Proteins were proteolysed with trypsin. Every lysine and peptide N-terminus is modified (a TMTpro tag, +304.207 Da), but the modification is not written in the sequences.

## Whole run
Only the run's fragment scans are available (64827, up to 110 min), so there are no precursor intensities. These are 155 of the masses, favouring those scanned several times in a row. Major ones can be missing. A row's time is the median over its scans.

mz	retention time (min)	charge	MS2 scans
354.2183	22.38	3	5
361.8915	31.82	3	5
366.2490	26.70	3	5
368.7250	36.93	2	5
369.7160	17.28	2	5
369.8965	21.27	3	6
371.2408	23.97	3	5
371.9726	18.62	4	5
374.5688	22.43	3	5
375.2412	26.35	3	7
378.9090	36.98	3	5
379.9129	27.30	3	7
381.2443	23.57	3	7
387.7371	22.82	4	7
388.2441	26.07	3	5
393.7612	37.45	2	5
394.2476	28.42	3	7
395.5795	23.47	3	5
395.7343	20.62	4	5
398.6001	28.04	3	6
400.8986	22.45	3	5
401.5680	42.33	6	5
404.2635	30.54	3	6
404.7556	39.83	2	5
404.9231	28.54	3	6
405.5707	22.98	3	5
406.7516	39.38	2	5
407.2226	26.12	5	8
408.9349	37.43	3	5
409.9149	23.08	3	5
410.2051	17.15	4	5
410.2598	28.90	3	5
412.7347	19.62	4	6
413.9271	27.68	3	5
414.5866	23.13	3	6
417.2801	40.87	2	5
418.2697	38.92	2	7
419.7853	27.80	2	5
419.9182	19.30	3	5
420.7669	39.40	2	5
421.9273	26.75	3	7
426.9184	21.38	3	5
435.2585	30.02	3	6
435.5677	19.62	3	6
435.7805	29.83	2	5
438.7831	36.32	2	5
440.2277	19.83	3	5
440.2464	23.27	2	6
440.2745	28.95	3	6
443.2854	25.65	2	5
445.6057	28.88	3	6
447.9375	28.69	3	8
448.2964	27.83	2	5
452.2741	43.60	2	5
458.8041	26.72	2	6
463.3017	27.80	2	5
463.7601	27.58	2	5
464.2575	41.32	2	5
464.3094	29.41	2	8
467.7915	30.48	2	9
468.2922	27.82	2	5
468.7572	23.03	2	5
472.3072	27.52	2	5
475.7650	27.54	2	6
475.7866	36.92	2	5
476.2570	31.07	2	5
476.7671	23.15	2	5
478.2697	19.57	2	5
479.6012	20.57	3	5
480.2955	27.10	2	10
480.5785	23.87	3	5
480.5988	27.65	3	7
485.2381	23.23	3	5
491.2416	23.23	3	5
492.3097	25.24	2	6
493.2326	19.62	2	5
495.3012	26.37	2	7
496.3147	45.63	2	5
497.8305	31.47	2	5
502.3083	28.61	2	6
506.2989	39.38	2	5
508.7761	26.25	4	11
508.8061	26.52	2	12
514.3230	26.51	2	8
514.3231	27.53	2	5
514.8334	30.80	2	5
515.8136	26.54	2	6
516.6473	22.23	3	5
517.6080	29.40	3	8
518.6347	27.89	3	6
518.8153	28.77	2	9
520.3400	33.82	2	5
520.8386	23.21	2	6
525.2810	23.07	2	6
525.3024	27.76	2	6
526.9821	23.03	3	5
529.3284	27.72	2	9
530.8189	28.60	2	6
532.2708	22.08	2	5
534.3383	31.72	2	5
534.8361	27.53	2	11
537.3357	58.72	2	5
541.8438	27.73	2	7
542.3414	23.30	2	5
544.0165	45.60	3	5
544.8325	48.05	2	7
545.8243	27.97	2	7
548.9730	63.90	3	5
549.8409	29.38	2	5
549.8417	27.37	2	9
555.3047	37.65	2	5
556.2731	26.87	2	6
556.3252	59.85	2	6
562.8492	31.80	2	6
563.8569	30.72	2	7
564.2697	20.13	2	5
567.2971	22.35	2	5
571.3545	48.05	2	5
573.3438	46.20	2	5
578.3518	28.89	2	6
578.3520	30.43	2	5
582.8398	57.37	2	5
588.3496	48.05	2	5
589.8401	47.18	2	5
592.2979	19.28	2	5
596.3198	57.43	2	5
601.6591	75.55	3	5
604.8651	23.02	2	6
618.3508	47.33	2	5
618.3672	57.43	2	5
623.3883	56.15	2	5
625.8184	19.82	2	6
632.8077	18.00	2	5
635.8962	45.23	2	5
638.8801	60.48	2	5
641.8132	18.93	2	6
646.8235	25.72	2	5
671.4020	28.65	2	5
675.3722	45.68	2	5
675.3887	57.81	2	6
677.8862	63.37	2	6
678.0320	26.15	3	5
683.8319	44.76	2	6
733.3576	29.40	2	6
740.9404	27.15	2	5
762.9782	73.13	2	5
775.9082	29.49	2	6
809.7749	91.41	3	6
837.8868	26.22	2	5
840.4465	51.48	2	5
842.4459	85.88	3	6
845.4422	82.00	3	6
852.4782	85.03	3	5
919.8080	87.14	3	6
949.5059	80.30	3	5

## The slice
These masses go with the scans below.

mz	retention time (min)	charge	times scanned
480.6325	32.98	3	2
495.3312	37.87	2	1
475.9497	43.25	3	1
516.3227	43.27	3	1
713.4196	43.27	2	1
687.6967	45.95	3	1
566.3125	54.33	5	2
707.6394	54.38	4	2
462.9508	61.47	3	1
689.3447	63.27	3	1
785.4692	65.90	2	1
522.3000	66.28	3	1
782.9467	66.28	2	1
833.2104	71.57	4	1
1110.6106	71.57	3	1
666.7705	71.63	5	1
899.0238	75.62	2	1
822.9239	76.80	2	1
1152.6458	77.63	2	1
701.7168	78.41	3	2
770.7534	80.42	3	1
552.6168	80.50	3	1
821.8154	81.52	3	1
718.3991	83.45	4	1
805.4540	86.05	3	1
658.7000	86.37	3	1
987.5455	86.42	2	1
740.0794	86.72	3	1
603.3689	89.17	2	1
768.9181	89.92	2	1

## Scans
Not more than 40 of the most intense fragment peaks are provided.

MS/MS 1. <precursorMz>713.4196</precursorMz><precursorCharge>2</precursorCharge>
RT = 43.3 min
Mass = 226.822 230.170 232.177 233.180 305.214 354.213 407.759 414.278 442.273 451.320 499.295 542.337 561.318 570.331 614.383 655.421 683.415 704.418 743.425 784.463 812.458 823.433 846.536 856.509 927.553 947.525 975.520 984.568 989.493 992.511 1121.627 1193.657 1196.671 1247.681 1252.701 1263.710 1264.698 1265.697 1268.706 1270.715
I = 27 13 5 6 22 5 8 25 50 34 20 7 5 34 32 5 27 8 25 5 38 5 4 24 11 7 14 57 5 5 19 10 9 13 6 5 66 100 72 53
Fragment matches: 451.320 y1 | 614.383 y2 | 743.425 y3 | 856.509 y4 | 927.553 y5 | 984.568 y6 | 442.273 b1 | 499.295 b2 | 570.331 b3 | 683.415 b4 | 812.458 b5 | 975.520 b6 | 414.278 a1 | 542.337 a3 | 655.421 a4 | 784.463 a5 | 947.525 a6 | 704.418 p-H2O 2+ | 305.214 intact tag
Best candidate: HGALEYK, 99%

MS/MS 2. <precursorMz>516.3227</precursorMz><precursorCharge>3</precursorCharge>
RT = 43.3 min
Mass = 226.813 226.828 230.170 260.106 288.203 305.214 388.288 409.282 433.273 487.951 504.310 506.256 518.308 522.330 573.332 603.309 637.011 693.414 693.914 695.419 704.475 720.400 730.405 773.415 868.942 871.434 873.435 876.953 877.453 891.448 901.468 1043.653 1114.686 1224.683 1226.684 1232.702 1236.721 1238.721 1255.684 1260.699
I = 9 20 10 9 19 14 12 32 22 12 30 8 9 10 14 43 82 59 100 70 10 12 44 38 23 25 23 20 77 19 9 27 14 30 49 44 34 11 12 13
Fragment matches: 704.475 y3 | 409.282 y4 2+ | 1043.653 y6 | 522.330 y6 2+ | 1114.686 y7 | 433.273 b1 | 504.310 b2 | 730.405 b4 | 305.214 intact tag
Best candidate: QAPEIPKR, 98%

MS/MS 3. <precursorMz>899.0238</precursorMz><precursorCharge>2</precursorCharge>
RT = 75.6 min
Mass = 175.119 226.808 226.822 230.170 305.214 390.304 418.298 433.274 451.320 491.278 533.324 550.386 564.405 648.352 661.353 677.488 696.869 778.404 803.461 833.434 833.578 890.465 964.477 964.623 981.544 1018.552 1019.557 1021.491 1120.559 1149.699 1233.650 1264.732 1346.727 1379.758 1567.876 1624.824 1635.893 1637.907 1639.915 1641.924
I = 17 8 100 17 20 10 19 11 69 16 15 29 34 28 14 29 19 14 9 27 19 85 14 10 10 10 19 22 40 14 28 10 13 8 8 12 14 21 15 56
Fragment matches: 451.320 y1 | 564.405 y2 | 677.488 y3 | 833.578 y5 | 964.623 y6 | 1149.699 y8 | 1264.732 y9 | 1379.758 y10 | 418.298 b1 | 533.324 b2 | 648.352 b3 | 833.434 b5 | 964.477 b6 | 1021.491 b7 | 1120.559 b8 | 1233.650 b9 | 1346.727 b10 | 390.304 a1 | 305.214 intact tag
Best candidate: IDDGQMGVILK, 99%

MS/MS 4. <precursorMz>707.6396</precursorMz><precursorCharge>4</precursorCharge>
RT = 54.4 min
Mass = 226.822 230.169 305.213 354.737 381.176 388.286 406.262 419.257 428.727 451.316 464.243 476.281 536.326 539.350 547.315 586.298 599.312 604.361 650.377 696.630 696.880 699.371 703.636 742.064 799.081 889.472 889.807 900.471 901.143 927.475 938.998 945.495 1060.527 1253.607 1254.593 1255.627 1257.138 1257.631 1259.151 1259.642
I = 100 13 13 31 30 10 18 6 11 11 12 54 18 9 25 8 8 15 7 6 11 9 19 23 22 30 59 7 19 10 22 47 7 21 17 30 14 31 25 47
Fragment matches: 451.316 y1 | 354.737 y3 2+ | 419.257 y4 2+ | 476.281 y5 2+ | 599.312 y7 2+ | 586.298 y12 3+ | 742.064 y16 3+ | 604.361 b3 | 536.326 b7 2+ | 938.998 b14 2+ | 1060.527 b16 2+ | 305.213 intact tag
Best candidate: GLETPLRPPVHEMDNETRK, 90%

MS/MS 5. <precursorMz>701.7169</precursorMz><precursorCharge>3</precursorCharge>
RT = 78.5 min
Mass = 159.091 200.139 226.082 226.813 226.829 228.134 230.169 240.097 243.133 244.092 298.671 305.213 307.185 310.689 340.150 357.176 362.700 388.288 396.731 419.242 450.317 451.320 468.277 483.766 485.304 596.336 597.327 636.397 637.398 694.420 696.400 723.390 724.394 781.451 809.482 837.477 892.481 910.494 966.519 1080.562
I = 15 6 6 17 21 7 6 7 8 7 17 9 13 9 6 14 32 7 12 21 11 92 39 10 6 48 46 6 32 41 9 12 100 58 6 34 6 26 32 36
Fragment matches: 451.320 y1 | 637.398 y2 | 694.420 y3 | 781.451 y4 | 910.494 y5 | 468.277 b1 | 596.336 b2 | 724.394 b3 | 837.477 b4 | 966.519 b5 | 1080.562 b6 | 310.689 y2-NH3 2+ | 892.481 y5-H2O | 696.400 a3 | 809.482 a4 | 200.139 internal-NL-CO | 226.082 internal-EN-H2O | 228.134 internal-NL | 243.133 internal-LE | 244.092 internal-EN | 357.176 internal-LEN | 159.091 W immonium | 305.213 intact tag
Best candidate: YQQLENLESGWK, 99%

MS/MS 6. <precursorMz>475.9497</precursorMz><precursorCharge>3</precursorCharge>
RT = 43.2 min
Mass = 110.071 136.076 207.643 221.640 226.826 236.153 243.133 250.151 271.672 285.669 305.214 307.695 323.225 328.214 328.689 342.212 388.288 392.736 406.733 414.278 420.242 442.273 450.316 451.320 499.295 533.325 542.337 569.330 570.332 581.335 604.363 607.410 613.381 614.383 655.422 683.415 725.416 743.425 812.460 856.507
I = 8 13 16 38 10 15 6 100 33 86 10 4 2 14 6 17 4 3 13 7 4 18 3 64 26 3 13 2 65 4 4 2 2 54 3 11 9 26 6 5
Same neutral mass as scan 1, at another charge and at about the same time. Recurring here: that scan's b2, b3, b4, b5, y1, y2, y3 and y4.
Fragment matches: 451.320 y1 | 614.383 y2 | 307.695 y2 2+ | 743.425 y3 | 856.507 y4 | 442.273 b1 | 221.640 b1 2+ | 499.295 b2 | 250.151 b2 2+ | 570.332 b3 | 285.669 b3 2+ | 683.415 b4 | 342.212 b4 2+ | 812.460 b5 | 406.733 b5 2+ | 725.416 y3-H2O | 420.242 y4-NH3 2+ | 414.278 a1 | 542.337 a3 | 655.422 a4 | 243.133 internal-LE | 110.071 H immonium | 136.076 Y immonium | 305.214 intact tag
Best candidate: HGALEYK, 99%

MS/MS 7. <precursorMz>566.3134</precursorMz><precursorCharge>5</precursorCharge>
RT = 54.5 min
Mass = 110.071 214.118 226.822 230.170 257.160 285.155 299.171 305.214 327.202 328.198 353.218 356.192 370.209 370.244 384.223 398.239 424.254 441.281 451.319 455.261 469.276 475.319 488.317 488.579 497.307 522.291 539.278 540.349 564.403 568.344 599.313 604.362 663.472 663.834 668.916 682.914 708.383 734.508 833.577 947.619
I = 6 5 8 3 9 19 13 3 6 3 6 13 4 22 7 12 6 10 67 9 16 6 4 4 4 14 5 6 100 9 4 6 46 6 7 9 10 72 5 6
The same neutral mass as scan 4, at another charge and at about the same time. Shared peaks include that scan's b3, y1 and y7 2+.
Fragment matches: 451.319 y1 | 599.313 y7 2+ | 663.834 y8 2+ | 488.579 y9 3+ | 708.383 y15 3+ | 475.319 b2 | 604.362 b3 | 682.914 b10 2+ | 110.071 H immonium | 305.214 intact tag
Best candidate: GLETPLRPPVHEMDNETRK, 90%

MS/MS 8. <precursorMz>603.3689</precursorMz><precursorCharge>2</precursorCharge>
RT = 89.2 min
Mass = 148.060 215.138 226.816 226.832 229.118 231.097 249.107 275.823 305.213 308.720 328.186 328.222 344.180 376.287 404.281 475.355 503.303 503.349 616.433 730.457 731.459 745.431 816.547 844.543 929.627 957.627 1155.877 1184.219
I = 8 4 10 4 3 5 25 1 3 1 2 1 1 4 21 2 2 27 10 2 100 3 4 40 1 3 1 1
Fragment matches: 148.060 y1 | 249.107 y2 | 404.281 b1 | 503.349 b2 | 616.433 b3 | 731.459 b4 | 844.543 b5 | 957.627 b6 | 231.097 y2-H2O | 344.180 y3-H2O | 376.287 a1 | 475.355 a2 | 816.547 a5 | 929.627 a6 | 215.138 internal-IT | 229.118 internal-ID | 328.186 internal-VID | 328.222 internal-LIT | 305.213 intact tag
Best candidate: VVIDLITE, 99%

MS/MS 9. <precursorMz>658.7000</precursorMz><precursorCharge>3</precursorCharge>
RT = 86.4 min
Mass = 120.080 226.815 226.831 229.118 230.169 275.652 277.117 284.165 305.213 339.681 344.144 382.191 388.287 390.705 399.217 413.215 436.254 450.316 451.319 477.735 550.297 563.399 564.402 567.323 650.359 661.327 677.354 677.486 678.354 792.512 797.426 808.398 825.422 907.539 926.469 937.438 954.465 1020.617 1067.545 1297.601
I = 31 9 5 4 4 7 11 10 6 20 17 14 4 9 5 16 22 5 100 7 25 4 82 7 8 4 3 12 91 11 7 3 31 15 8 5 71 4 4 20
Fragment matches: 451.319 y1 | 564.402 y2 | 677.486 y3 | 792.512 y4 | 907.539 y5 | 1020.617 y6 | 436.254 b1 | 550.297 b2 | 678.354 b3 | 825.422 b4 | 954.465 b5 | 1067.545 b6 | 1297.601 b8 | 661.327 b3-NH3 | 808.398 b4-NH3 | 937.438 b5-NH3 | 650.359 a3 | 797.426 a4 | 926.469 a5 | 229.118 internal-ID | 277.117 internal-FE | 344.144 internal-IDD | 120.080 F immonium | 305.213 intact tag
Best candidate: MNQFEIDDLLK, 99%

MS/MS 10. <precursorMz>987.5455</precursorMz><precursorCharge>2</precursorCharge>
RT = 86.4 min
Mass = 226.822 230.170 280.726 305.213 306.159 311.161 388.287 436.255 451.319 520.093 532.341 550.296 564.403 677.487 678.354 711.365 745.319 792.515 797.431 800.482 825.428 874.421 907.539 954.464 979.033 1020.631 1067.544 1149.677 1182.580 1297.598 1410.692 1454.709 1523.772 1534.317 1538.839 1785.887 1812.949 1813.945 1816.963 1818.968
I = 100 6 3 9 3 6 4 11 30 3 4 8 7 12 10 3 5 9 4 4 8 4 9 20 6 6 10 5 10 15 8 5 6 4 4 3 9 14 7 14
Same neutral mass as scan 9, at another charge and at about the same time. Recurring here: that scan's b6, b8, y1, y2, y3, y4, y5 and y6.
Fragment matches: 451.319 y1 | 564.403 y2 | 677.487 y3 | 792.515 y4 | 907.539 y5 | 1020.631 y6 | 1149.677 y7 | 1538.839 y10 | 436.255 b1 | 550.296 b2 | 678.354 b3 | 825.428 b4 | 954.464 b5 | 1067.544 b6 | 1182.580 b7 | 1297.598 b8 | 1410.692 b9 | 1523.772 b10 | 797.431 a4 | 979.033 p-NH3 2+ | 305.213 intact tag
Best candidate: MNQFEIDDLLK, 99%

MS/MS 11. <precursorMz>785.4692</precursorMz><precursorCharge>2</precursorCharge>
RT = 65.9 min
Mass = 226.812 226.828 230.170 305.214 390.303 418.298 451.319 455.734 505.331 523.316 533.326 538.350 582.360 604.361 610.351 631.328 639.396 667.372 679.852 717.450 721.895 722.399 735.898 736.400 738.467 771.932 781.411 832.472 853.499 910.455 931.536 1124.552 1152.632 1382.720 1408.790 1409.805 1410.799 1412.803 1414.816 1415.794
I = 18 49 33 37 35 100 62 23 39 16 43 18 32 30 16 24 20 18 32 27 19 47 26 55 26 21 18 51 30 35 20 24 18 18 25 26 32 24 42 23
Fragment matches: 451.319 y1 | 538.350 y2 | 639.396 y3 | 738.467 y4 | 853.499 y5 | 1152.632 y8 | 418.298 b1 | 533.326 b2 | 604.361 b3 | 717.450 b4 | 832.472 b5 | 931.536 b6 | 390.303 a1 | 505.331 a2 | 305.214 intact tag
Best candidate: IDAIDVTSK, 99%

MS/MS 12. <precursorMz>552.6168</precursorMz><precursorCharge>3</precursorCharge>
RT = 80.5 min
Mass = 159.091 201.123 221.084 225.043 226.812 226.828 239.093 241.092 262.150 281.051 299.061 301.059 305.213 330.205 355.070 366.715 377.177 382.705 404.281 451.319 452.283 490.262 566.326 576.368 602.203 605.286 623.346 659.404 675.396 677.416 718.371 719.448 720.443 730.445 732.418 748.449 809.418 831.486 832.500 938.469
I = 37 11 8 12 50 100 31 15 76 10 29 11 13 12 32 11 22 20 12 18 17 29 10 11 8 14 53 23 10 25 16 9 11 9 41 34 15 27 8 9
Fragment matches: 262.150 y2 | 377.177 y3 | 490.262 y4 | 605.286 y5 | 718.371 y6 | 452.283 b1 | 566.326 b2 | 623.346 b3 | 809.418 b4 | 938.469 b5 | 159.091 W immonium | 305.213 intact tag
Best candidate: FNGWELDIN[+0.9840]SR, 99%

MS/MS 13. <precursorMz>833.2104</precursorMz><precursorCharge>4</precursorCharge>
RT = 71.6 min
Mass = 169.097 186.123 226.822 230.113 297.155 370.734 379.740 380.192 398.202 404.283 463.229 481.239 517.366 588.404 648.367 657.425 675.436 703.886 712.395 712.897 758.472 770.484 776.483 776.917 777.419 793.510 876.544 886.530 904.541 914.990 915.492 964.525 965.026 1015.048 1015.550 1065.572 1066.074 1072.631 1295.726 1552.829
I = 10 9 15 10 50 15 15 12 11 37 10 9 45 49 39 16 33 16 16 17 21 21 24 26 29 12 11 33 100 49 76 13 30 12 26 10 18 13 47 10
Fragment matches: 770.484 y3 | 1295.726 y8 | 648.367 y8 2+ | 712.395 y9 2+ | 1552.829 y10 | 776.917 y10 2+ | 914.990 y12 2+ | 964.525 y13 2+ | 1015.048 y14 2+ | 1065.572 y15 2+ | 404.283 b1 | 517.366 b2 | 588.404 b3 | 675.436 b4 | 776.483 b5 | 904.541 b6 | 1072.631 b8 | 703.886 y9-NH3 2+ | 657.425 b4-H2O | 758.472 b5-H2O | 886.530 b6-H2O | 876.544 a6 | 169.097 internal-PA | 230.113 internal-TQ | 297.155 internal-QPA | 398.202 internal-TQPA | 712.897 y9 2+ 13C | 777.419 y10 2+ 13C | 915.492 y12 2+ 13C | 965.026 y13 2+ 13C | 1015.550 y14 2+ 13C | 1066.074 y15 2+ 13C
Best candidate: VIASTQPAQTTVYLEQPEAIDYKR, 99%

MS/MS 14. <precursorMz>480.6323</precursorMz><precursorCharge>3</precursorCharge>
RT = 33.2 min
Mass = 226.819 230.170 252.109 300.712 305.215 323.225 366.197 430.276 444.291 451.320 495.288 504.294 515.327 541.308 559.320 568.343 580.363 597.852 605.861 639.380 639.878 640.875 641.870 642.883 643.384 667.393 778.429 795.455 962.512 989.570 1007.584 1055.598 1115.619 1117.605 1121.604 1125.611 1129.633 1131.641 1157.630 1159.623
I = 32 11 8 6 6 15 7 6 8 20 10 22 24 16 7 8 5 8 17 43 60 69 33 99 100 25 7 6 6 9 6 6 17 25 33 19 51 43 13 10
Fragment matches: 451.320 y1 | 580.363 y2 | 667.393 y3 | 795.455 y4 | 323.225 b3 2+ | 989.570 b6 | 495.288 b6 2+ | 778.429 y4-NH3 | 515.327 b2-NH3 | 305.215 intact tag
Best candidate: RAIQSEK, 90%

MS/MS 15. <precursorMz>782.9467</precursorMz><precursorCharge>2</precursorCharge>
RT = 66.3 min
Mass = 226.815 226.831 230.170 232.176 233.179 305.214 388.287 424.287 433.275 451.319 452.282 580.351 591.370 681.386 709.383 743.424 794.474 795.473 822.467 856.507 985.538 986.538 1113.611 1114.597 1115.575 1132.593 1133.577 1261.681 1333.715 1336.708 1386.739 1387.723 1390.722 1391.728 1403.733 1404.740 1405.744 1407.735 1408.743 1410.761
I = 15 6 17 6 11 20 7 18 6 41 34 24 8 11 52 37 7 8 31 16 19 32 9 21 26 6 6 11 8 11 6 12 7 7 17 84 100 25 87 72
Fragment matches: 451.319 y1 | 743.424 y3 | 856.507 y4 | 1113.611 y6 | 452.282 b1 | 709.383 b3 | 822.467 b4 | 985.538 b5 | 424.287 a1 | 681.386 a3 | 794.474 a4 | 305.214 intact tag
Best candidate: FQEIYEK, 99%

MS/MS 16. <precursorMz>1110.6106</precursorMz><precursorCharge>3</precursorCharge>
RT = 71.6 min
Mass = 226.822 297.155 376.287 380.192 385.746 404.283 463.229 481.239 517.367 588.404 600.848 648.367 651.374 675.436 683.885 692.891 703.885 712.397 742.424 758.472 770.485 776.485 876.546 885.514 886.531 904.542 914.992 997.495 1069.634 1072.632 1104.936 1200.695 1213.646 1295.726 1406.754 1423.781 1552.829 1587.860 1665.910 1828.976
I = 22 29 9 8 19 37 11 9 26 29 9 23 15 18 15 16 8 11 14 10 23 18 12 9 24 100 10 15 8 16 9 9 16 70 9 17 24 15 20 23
The same neutral mass as scan 13, in a different charge state and at about the same time. Shared peaks include that scan's b6, b8, y3, y8, y8 2+, y9 2+, y10 and y12 2+.
Fragment matches: 770.485 y3 | 385.746 y3 2+ | 885.514 y4 | 1069.634 y6 | 1295.726 y8 | 648.367 y8 2+ | 1423.781 y9 | 712.397 y9 2+ | 1552.829 y10 | 1665.910 y11 | 1828.976 y12 | 914.992 y12 2+ | 1213.646 y18 2+ | 404.283 b1 | 517.367 b2 | 588.404 b3 | 675.436 b4 | 776.485 b5 | 904.542 b6 | 1072.632 b8 | 1200.695 b9 | 1406.754 y9-NH3 | 703.885 y9-NH3 2+ | 758.472 b5-H2O | 886.531 b6-H2O | 376.287 a1 | 876.546 a6 | 1104.936 p-NH3 3+ | 297.155 internal-QPA
Best candidate: VIASTQPAQTTVYLEQPEAIDYKR, 99%

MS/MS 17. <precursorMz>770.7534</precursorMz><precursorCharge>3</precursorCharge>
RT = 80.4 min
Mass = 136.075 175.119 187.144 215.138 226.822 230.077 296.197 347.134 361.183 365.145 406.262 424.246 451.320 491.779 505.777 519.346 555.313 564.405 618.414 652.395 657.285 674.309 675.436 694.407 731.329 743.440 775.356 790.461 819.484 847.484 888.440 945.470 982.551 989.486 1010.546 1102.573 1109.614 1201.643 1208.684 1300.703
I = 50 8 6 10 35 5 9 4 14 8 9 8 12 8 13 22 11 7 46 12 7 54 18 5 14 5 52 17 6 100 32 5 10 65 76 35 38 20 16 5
Fragment matches: 175.119 y1 | 361.183 y3 | 674.309 y6 | 775.356 y7 | 888.440 y8 | 989.486 y9 | 1102.573 y10 | 1201.643 y11 | 1300.703 y12 | 406.262 b1 | 519.346 b2 | 618.414 b3 | 675.436 b4 | 790.461 b5 | 847.484 b6 | 1010.546 b7 | 1109.614 b8 | 1208.684 b9 | 657.285 y6-NH3 | 819.484 a6 | 982.551 a7 | 187.144 internal-IT-CO | 215.138 internal-IT | 230.077 internal-GN[+0.9840]G | 136.075 Y immonium
Best candidate: TLVGN[+0.9840]GYVVITITPSEGER, 99%

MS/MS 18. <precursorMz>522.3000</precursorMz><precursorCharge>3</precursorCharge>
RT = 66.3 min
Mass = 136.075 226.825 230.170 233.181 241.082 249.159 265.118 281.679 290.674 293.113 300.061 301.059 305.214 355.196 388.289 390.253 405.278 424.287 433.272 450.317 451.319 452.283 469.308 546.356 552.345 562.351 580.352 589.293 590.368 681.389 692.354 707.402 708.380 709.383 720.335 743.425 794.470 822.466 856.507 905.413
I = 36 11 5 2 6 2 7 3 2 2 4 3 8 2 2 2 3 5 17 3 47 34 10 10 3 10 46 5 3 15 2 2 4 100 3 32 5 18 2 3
Same neutral mass as scan 15, in a different charge state and at about the same time. Recurring here: that scan's b1, b3, b4, y1, y3 and y4.
Fragment matches: 451.319 y1 | 743.425 y3 | 856.507 y4 | 452.283 b1 | 709.383 b3 | 822.466 b4 | 562.351 y2-H2O | 281.679 y2-H2O 2+ | 692.354 b3-NH3 | 424.287 a1 | 552.345 a2 | 681.389 a3 | 794.470 a4 | 265.118 internal-YE-CO | 293.113 internal-YE | 136.075 Y immonium | 305.214 intact tag
Best candidate: FQEIYEK, 99%

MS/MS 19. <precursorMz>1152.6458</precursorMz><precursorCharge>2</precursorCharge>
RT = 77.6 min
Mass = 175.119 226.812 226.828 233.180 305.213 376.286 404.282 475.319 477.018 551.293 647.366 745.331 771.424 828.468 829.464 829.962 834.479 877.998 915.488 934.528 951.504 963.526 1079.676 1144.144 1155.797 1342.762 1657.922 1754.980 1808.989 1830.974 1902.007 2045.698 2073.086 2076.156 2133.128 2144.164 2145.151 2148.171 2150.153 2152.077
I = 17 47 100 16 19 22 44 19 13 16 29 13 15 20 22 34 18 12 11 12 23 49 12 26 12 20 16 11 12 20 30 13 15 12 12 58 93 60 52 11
Fragment matches: 175.119 y1 | 551.293 y4 | 834.479 y7 | 963.526 y8 | 1657.922 y11 | 829.464 y11 2+ | 915.488 y13 2+ | 404.282 b1 | 475.319 b2 | 647.366 b4 | 1079.676 b5 | 771.424 b9 2+ | 934.528 b12 2+ | 376.286 a1 | 305.213 intact tag | 829.962 y11 2+ 13C
Best candidate: VAGDKFDEAIVNYVR, 99%

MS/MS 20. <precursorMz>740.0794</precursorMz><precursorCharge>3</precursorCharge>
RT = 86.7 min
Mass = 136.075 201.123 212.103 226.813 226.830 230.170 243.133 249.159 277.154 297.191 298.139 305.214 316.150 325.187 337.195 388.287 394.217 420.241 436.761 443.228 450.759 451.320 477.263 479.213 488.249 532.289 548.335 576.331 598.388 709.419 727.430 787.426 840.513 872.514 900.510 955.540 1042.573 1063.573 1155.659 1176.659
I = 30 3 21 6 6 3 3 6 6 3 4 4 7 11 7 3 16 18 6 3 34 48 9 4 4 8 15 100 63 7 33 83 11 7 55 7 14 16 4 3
Fragment matches: 451.320 y1 | 598.388 y2 | 727.430 y3 | 840.513 y4 | 955.540 y5 | 1042.573 y6 | 1155.659 y7 | 420.241 b1 | 477.263 b2 | 576.331 b3 | 787.426 b5 | 900.510 b6 | 1063.573 b7 | 1176.659 b8 | 709.419 y3-H2O | 548.335 a3 | 872.514 a6 | 201.123 internal-LS | 212.103 internal-PN | 243.133 internal-LE | 249.159 internal-LY-CO | 277.154 internal-LY | 298.139 internal-LSD-H2O | 316.150 internal-LSD | 325.187 internal-PNL | 479.213 internal-YLSD | 488.249 internal-PNLY | 136.075 Y immonium | 305.214 intact tag
Best candidate: N[+0.9840]GVPNLYLSDLEFK, 99%

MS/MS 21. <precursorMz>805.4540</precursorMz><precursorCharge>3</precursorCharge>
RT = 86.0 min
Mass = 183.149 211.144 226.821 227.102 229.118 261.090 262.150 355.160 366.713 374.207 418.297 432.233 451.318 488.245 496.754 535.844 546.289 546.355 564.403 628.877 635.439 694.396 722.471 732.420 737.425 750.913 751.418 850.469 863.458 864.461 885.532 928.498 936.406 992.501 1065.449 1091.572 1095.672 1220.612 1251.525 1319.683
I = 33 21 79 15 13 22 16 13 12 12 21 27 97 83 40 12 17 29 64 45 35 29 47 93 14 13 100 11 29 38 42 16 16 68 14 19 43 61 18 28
Fragment matches: 451.318 y1 | 564.403 y2 | 635.439 y3 | 722.471 y4 | 885.532 y5 | 1095.672 y7 | 418.297 b1 | 546.355 b2 | 732.420 b4 | 863.458 b5 | 992.501 b6 | 1091.572 b7 | 1220.612 b8 | 1319.683 b9 | 183.149 internal-PI-CO | 211.144 internal-PI | 229.118 internal-EV | 261.090 internal-EM | 374.207 internal-PIY
Best candidate: LQGEMEVEVPIYSAIK, 99%
Probable second peptide in the scan: YKGLGEMNPEQLWETTMDPESR, 4+, precursor 805.65. Ions: 262.150 y2 | 488.245 y4 | 936.406 y8 | 1065.449 y9 | 1251.525 y10

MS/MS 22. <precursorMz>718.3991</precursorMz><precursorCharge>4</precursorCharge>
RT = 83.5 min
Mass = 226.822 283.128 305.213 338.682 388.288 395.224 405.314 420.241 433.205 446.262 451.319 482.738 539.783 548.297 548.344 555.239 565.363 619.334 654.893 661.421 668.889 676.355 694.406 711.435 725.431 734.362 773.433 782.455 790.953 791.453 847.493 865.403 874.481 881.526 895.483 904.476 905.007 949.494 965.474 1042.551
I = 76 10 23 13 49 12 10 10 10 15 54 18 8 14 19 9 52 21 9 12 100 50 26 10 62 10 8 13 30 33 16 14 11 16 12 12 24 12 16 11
Fragment matches: 451.319 y1 | 565.363 y2 | 694.406 y3 | 949.494 y6 | 420.241 b1 | 548.297 b2 | 619.334 b3 | 676.355 b4 | 904.476 b6 | 668.889 b7 2+ | 725.431 b8 2+ | 790.953 b9 2+ | 847.493 b10 2+ | 905.007 b11 2+ | 661.421 internal-IDK | 305.213 intact tag | 791.453 b9 2+ 13C
Best candidate: DQAGIDKIMIDLD[-18.0106]GTENK, 45% or DQAGIDKIMIDLDGT[-18.0106]ENK, 40% or something unlisted, 15%

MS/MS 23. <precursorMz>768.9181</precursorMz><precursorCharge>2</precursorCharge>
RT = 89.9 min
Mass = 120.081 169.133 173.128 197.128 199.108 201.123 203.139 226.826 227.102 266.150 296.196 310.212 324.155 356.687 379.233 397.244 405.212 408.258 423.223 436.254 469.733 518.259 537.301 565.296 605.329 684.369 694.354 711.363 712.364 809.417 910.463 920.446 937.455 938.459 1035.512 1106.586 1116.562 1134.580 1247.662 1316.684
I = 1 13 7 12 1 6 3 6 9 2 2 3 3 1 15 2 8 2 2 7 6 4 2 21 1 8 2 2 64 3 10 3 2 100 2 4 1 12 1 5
Fragment matches: 203.139 y2 | 436.254 b1 | 565.296 b2 | 712.364 b3 | 809.417 b4 | 938.459 b5 | 1035.512 b6 | 1134.580 b7 | 1247.662 b8 | 694.354 b3-H2O | 920.446 b5-H2O | 1116.562 b7-H2O | 1316.684 b9-H2O | 408.258 a1 | 537.301 a2 | 684.369 a3 | 910.463 a5 | 1106.586 a7 | 169.133 internal-PV-CO | 173.128 internal-IS-CO | 197.128 internal-PV | 199.108 internal-PE-CO | 201.123 internal-IS | 227.102 internal-PE | 310.212 internal-PVI | 324.155 internal-PEP | 397.244 internal-PVIS | 423.223 internal-PEPV | 120.081 F immonium
Best candidate: MEFPEPVISIA, 99%

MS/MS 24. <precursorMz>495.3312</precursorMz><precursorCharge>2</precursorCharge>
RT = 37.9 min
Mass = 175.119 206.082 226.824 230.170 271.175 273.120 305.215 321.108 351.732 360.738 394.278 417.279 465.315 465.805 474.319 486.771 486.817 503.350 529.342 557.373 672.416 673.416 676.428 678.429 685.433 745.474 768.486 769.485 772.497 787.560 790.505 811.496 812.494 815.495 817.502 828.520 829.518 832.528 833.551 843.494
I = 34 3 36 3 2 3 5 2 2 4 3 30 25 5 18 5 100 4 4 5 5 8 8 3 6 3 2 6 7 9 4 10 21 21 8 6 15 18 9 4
Fragment matches: no assignments
Best candidate: unassigned

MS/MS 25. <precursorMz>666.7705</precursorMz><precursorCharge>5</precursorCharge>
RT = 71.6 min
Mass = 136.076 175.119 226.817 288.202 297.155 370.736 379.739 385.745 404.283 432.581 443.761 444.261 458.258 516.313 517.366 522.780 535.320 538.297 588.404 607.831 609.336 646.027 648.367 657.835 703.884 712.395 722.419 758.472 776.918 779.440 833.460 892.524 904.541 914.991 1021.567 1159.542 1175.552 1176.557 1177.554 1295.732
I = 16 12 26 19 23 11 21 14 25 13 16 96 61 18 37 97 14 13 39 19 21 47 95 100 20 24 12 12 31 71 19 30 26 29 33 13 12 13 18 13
Same neutral mass as scan 13, at another charge and at about the same time. The peaks in common include that scan's b2, b3, b6, y8, y8 2+, y9 2+, y10 2+ and y12 2+.
Fragment matches: 175.119 y1 | 385.745 y3 2+ | 535.320 y6 2+ | 1295.732 y8 | 648.367 y8 2+ | 432.581 y8 3+ | 712.395 y9 2+ | 776.918 y10 2+ | 833.460 y11 2+ | 914.991 y12 2+ | 404.283 b1 | 517.366 b2 | 588.404 b3 | 904.541 b6 | 703.884 y9-NH3 2+ | 758.472 b5-H2O | 297.155 internal-QPA | 136.076 Y immonium
Best candidate: VIASTQPAQTTVYLEQPEAIDYKR, 99%

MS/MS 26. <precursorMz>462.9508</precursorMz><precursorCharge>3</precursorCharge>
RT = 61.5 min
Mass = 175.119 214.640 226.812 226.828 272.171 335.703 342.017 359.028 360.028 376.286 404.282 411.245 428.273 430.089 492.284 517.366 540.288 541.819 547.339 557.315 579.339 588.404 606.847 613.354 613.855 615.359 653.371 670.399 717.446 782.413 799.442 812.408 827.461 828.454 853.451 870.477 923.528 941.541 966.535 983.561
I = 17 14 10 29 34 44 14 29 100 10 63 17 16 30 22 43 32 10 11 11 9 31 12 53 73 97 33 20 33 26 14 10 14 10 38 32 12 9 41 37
Fragment matches: 175.119 y1 | 272.171 y2 | 428.273 y3 | 214.640 y3 2+ | 557.315 y4 | 670.399 y5 | 335.703 y5 2+ | 799.442 y6 | 870.477 y7 | 983.561 y8 | 492.284 y8 2+ | 404.282 b1 | 517.366 b2 | 588.404 b3 | 717.446 b4 | 411.245 y3-NH3 | 540.288 y4-NH3 | 653.371 y5-NH3 | 782.413 y6-NH3 | 853.451 y7-NH3 | 966.535 y8-NH3 | 376.286 a1
Best candidate: VLAELERPR, 99%

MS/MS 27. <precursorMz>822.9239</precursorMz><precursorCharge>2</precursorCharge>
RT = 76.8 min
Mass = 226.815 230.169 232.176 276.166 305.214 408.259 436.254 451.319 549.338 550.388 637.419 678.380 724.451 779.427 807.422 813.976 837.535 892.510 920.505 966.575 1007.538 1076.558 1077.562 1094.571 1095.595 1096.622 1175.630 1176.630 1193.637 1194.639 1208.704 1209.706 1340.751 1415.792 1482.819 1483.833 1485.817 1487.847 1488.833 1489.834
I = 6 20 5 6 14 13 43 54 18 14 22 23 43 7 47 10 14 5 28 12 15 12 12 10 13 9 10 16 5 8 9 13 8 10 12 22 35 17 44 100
Fragment matches: 276.166 y2 | 305.214 intact tag
Best candidate: TFADLLSDSDTR, 60% or something unlisted, 40%
Probable second peptide in the scan: MLEEISSVK, 2+, precursor 822.48. Ions: 451.319 y1 | 549.338 b2 | 550.388 y2 | 637.419 y3 | 678.380 b3 | 724.451 y4 | 807.422 b4 | 837.535 y5 | 920.505 b5 | 966.575 y6 | 1007.538 b6 | 1094.571 b7 | 1193.637 b8 | 1208.704 y8

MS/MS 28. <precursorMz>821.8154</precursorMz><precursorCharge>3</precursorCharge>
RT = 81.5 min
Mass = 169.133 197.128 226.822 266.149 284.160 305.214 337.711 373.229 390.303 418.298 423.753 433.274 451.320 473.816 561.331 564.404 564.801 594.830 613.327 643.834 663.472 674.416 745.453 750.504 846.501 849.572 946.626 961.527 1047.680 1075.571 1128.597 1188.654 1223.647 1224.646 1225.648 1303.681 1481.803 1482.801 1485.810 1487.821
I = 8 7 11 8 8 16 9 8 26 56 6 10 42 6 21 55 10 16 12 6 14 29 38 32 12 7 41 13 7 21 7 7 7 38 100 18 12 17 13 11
Fragment matches: 451.320 y1 | 564.404 y2 | 663.472 y3 | 750.504 y4 | 849.572 y5 | 946.626 y6 | 473.816 y6 2+ | 1047.680 y7 | 433.274 b1 | 561.331 b2 | 674.416 b3 | 745.453 b4 | 846.501 b5 | 961.527 b6 | 1075.571 b7 | 1188.654 b8 | 1303.681 b9 | 169.133 internal-PV-CO | 197.128 internal-PV | 266.149 internal-PVS-H2O | 284.160 internal-PVS | 305.214 intact tag
Best candidate: QQLATDNIDITPVSVIK, 99%

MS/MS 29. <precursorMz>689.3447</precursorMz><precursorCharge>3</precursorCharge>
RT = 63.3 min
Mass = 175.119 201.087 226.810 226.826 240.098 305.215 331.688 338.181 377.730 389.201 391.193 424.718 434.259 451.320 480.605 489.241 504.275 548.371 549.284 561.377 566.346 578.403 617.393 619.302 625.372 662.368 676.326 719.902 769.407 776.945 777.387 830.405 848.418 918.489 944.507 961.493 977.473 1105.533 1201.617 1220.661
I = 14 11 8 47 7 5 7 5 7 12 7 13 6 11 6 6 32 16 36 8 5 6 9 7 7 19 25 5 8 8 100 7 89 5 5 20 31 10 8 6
Fragment matches: 175.119 y1 | 391.193 y3 | 504.275 y4 | 619.302 y5 | 676.326 y6 | 961.493 y9 | 434.259 b1 | 549.284 b2 | 662.368 b3 | 777.387 b4 | 977.473 b6 | 1105.533 b7 | 201.087 internal-AE | 305.215 intact tag
Best candidate: EDIDAEQLATGDLSER, 99%

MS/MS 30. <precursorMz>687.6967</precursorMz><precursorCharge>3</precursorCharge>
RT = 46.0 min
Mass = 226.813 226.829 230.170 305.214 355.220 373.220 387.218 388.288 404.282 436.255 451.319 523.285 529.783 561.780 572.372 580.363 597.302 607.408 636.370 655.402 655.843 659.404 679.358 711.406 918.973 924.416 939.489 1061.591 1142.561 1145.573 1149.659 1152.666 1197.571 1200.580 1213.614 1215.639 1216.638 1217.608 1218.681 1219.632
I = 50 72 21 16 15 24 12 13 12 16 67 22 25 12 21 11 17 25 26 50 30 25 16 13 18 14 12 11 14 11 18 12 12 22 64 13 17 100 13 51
Fragment matches: 451.319 y1 | 607.408 y3 | 523.285 b2 | 636.370 b3 | 387.218 b4 2+ | 561.780 b7 2+ | 597.302 b8 2+ | 1061.591 y8-CH4SO | 572.372 b3-CH4SO | 305.214 intact tag
Best candidate: M[+15.9949]ALHYGEANM[+15.9949]GVK, 99%

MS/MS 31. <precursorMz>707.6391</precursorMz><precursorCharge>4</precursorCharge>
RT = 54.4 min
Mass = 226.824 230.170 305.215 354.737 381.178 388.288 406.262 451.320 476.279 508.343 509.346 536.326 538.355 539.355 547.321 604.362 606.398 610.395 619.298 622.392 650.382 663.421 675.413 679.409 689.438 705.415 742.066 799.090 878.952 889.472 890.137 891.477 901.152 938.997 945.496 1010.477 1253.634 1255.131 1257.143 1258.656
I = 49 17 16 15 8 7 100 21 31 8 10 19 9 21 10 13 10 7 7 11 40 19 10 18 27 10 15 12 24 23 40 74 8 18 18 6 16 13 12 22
Same precursor as scan 4 and at about the same time. Shared peaks include scan 4's b3, b7 2+, b14 2+, y1, y3 2+, y5 2+ and y16 3+.
Fragment matches: 451.320 y1 | 354.737 y3 2+ | 476.279 y5 2+ | 878.952 y12 2+ | 742.066 y16 3+ | 604.362 b3 | 705.415 b4 | 536.326 b7 2+ | 938.997 b14 2+ | 305.215 intact tag
Best candidate: GLETPLRPPVHEMDNETRK, 90%

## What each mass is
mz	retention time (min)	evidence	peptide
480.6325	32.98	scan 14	RAIQSEK
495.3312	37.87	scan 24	unknown
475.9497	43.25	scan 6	HGALEYK
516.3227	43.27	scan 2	QAPEIPKR
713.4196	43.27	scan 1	HGALEYK
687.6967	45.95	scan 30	M[+15.9949]ALHYGEANM[+15.9949]GVK
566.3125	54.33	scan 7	GLETPLRPPVHEMDNETRK
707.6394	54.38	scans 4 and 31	GLETPLRPPVHEMDNETRK
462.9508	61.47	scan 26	VLAELERPR
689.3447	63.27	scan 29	EDIDAEQLATGDLSER
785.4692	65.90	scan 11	IDAIDVTSK
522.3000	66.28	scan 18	FQEIYEK
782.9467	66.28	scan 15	FQEIYEK
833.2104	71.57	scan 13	VIASTQPAQTTVYLEQPEAIDYKR
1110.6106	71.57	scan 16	VIASTQPAQTTVYLEQPEAIDYKR
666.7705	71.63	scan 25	VIASTQPAQTTVYLEQPEAIDYKR
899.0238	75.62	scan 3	IDDGQMGVILK
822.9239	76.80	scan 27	TFADLLSDSDTR (uncertain)
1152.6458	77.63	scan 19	VAGDKFDEAIVNYVR
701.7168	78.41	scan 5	YQQLENLESGWK
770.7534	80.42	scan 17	TLVGN[+0.9840]GYVVITITPSEGER
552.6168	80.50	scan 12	FNGWELDIN[+0.9840]SR
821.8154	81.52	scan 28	QQLATDNIDITPVSVIK
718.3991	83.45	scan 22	DQAGIDKIMIDLD[-18.0106]GTENK (site uncertain)
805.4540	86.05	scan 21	LQGEMEVEVPIYSAIK
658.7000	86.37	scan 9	MNQFEIDDLLK
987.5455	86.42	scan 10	MNQFEIDDLLK
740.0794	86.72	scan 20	N[+0.9840]GVPNLYLSDLEFK
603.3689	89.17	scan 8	VVIDLITE
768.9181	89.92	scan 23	MEFPEPVISIA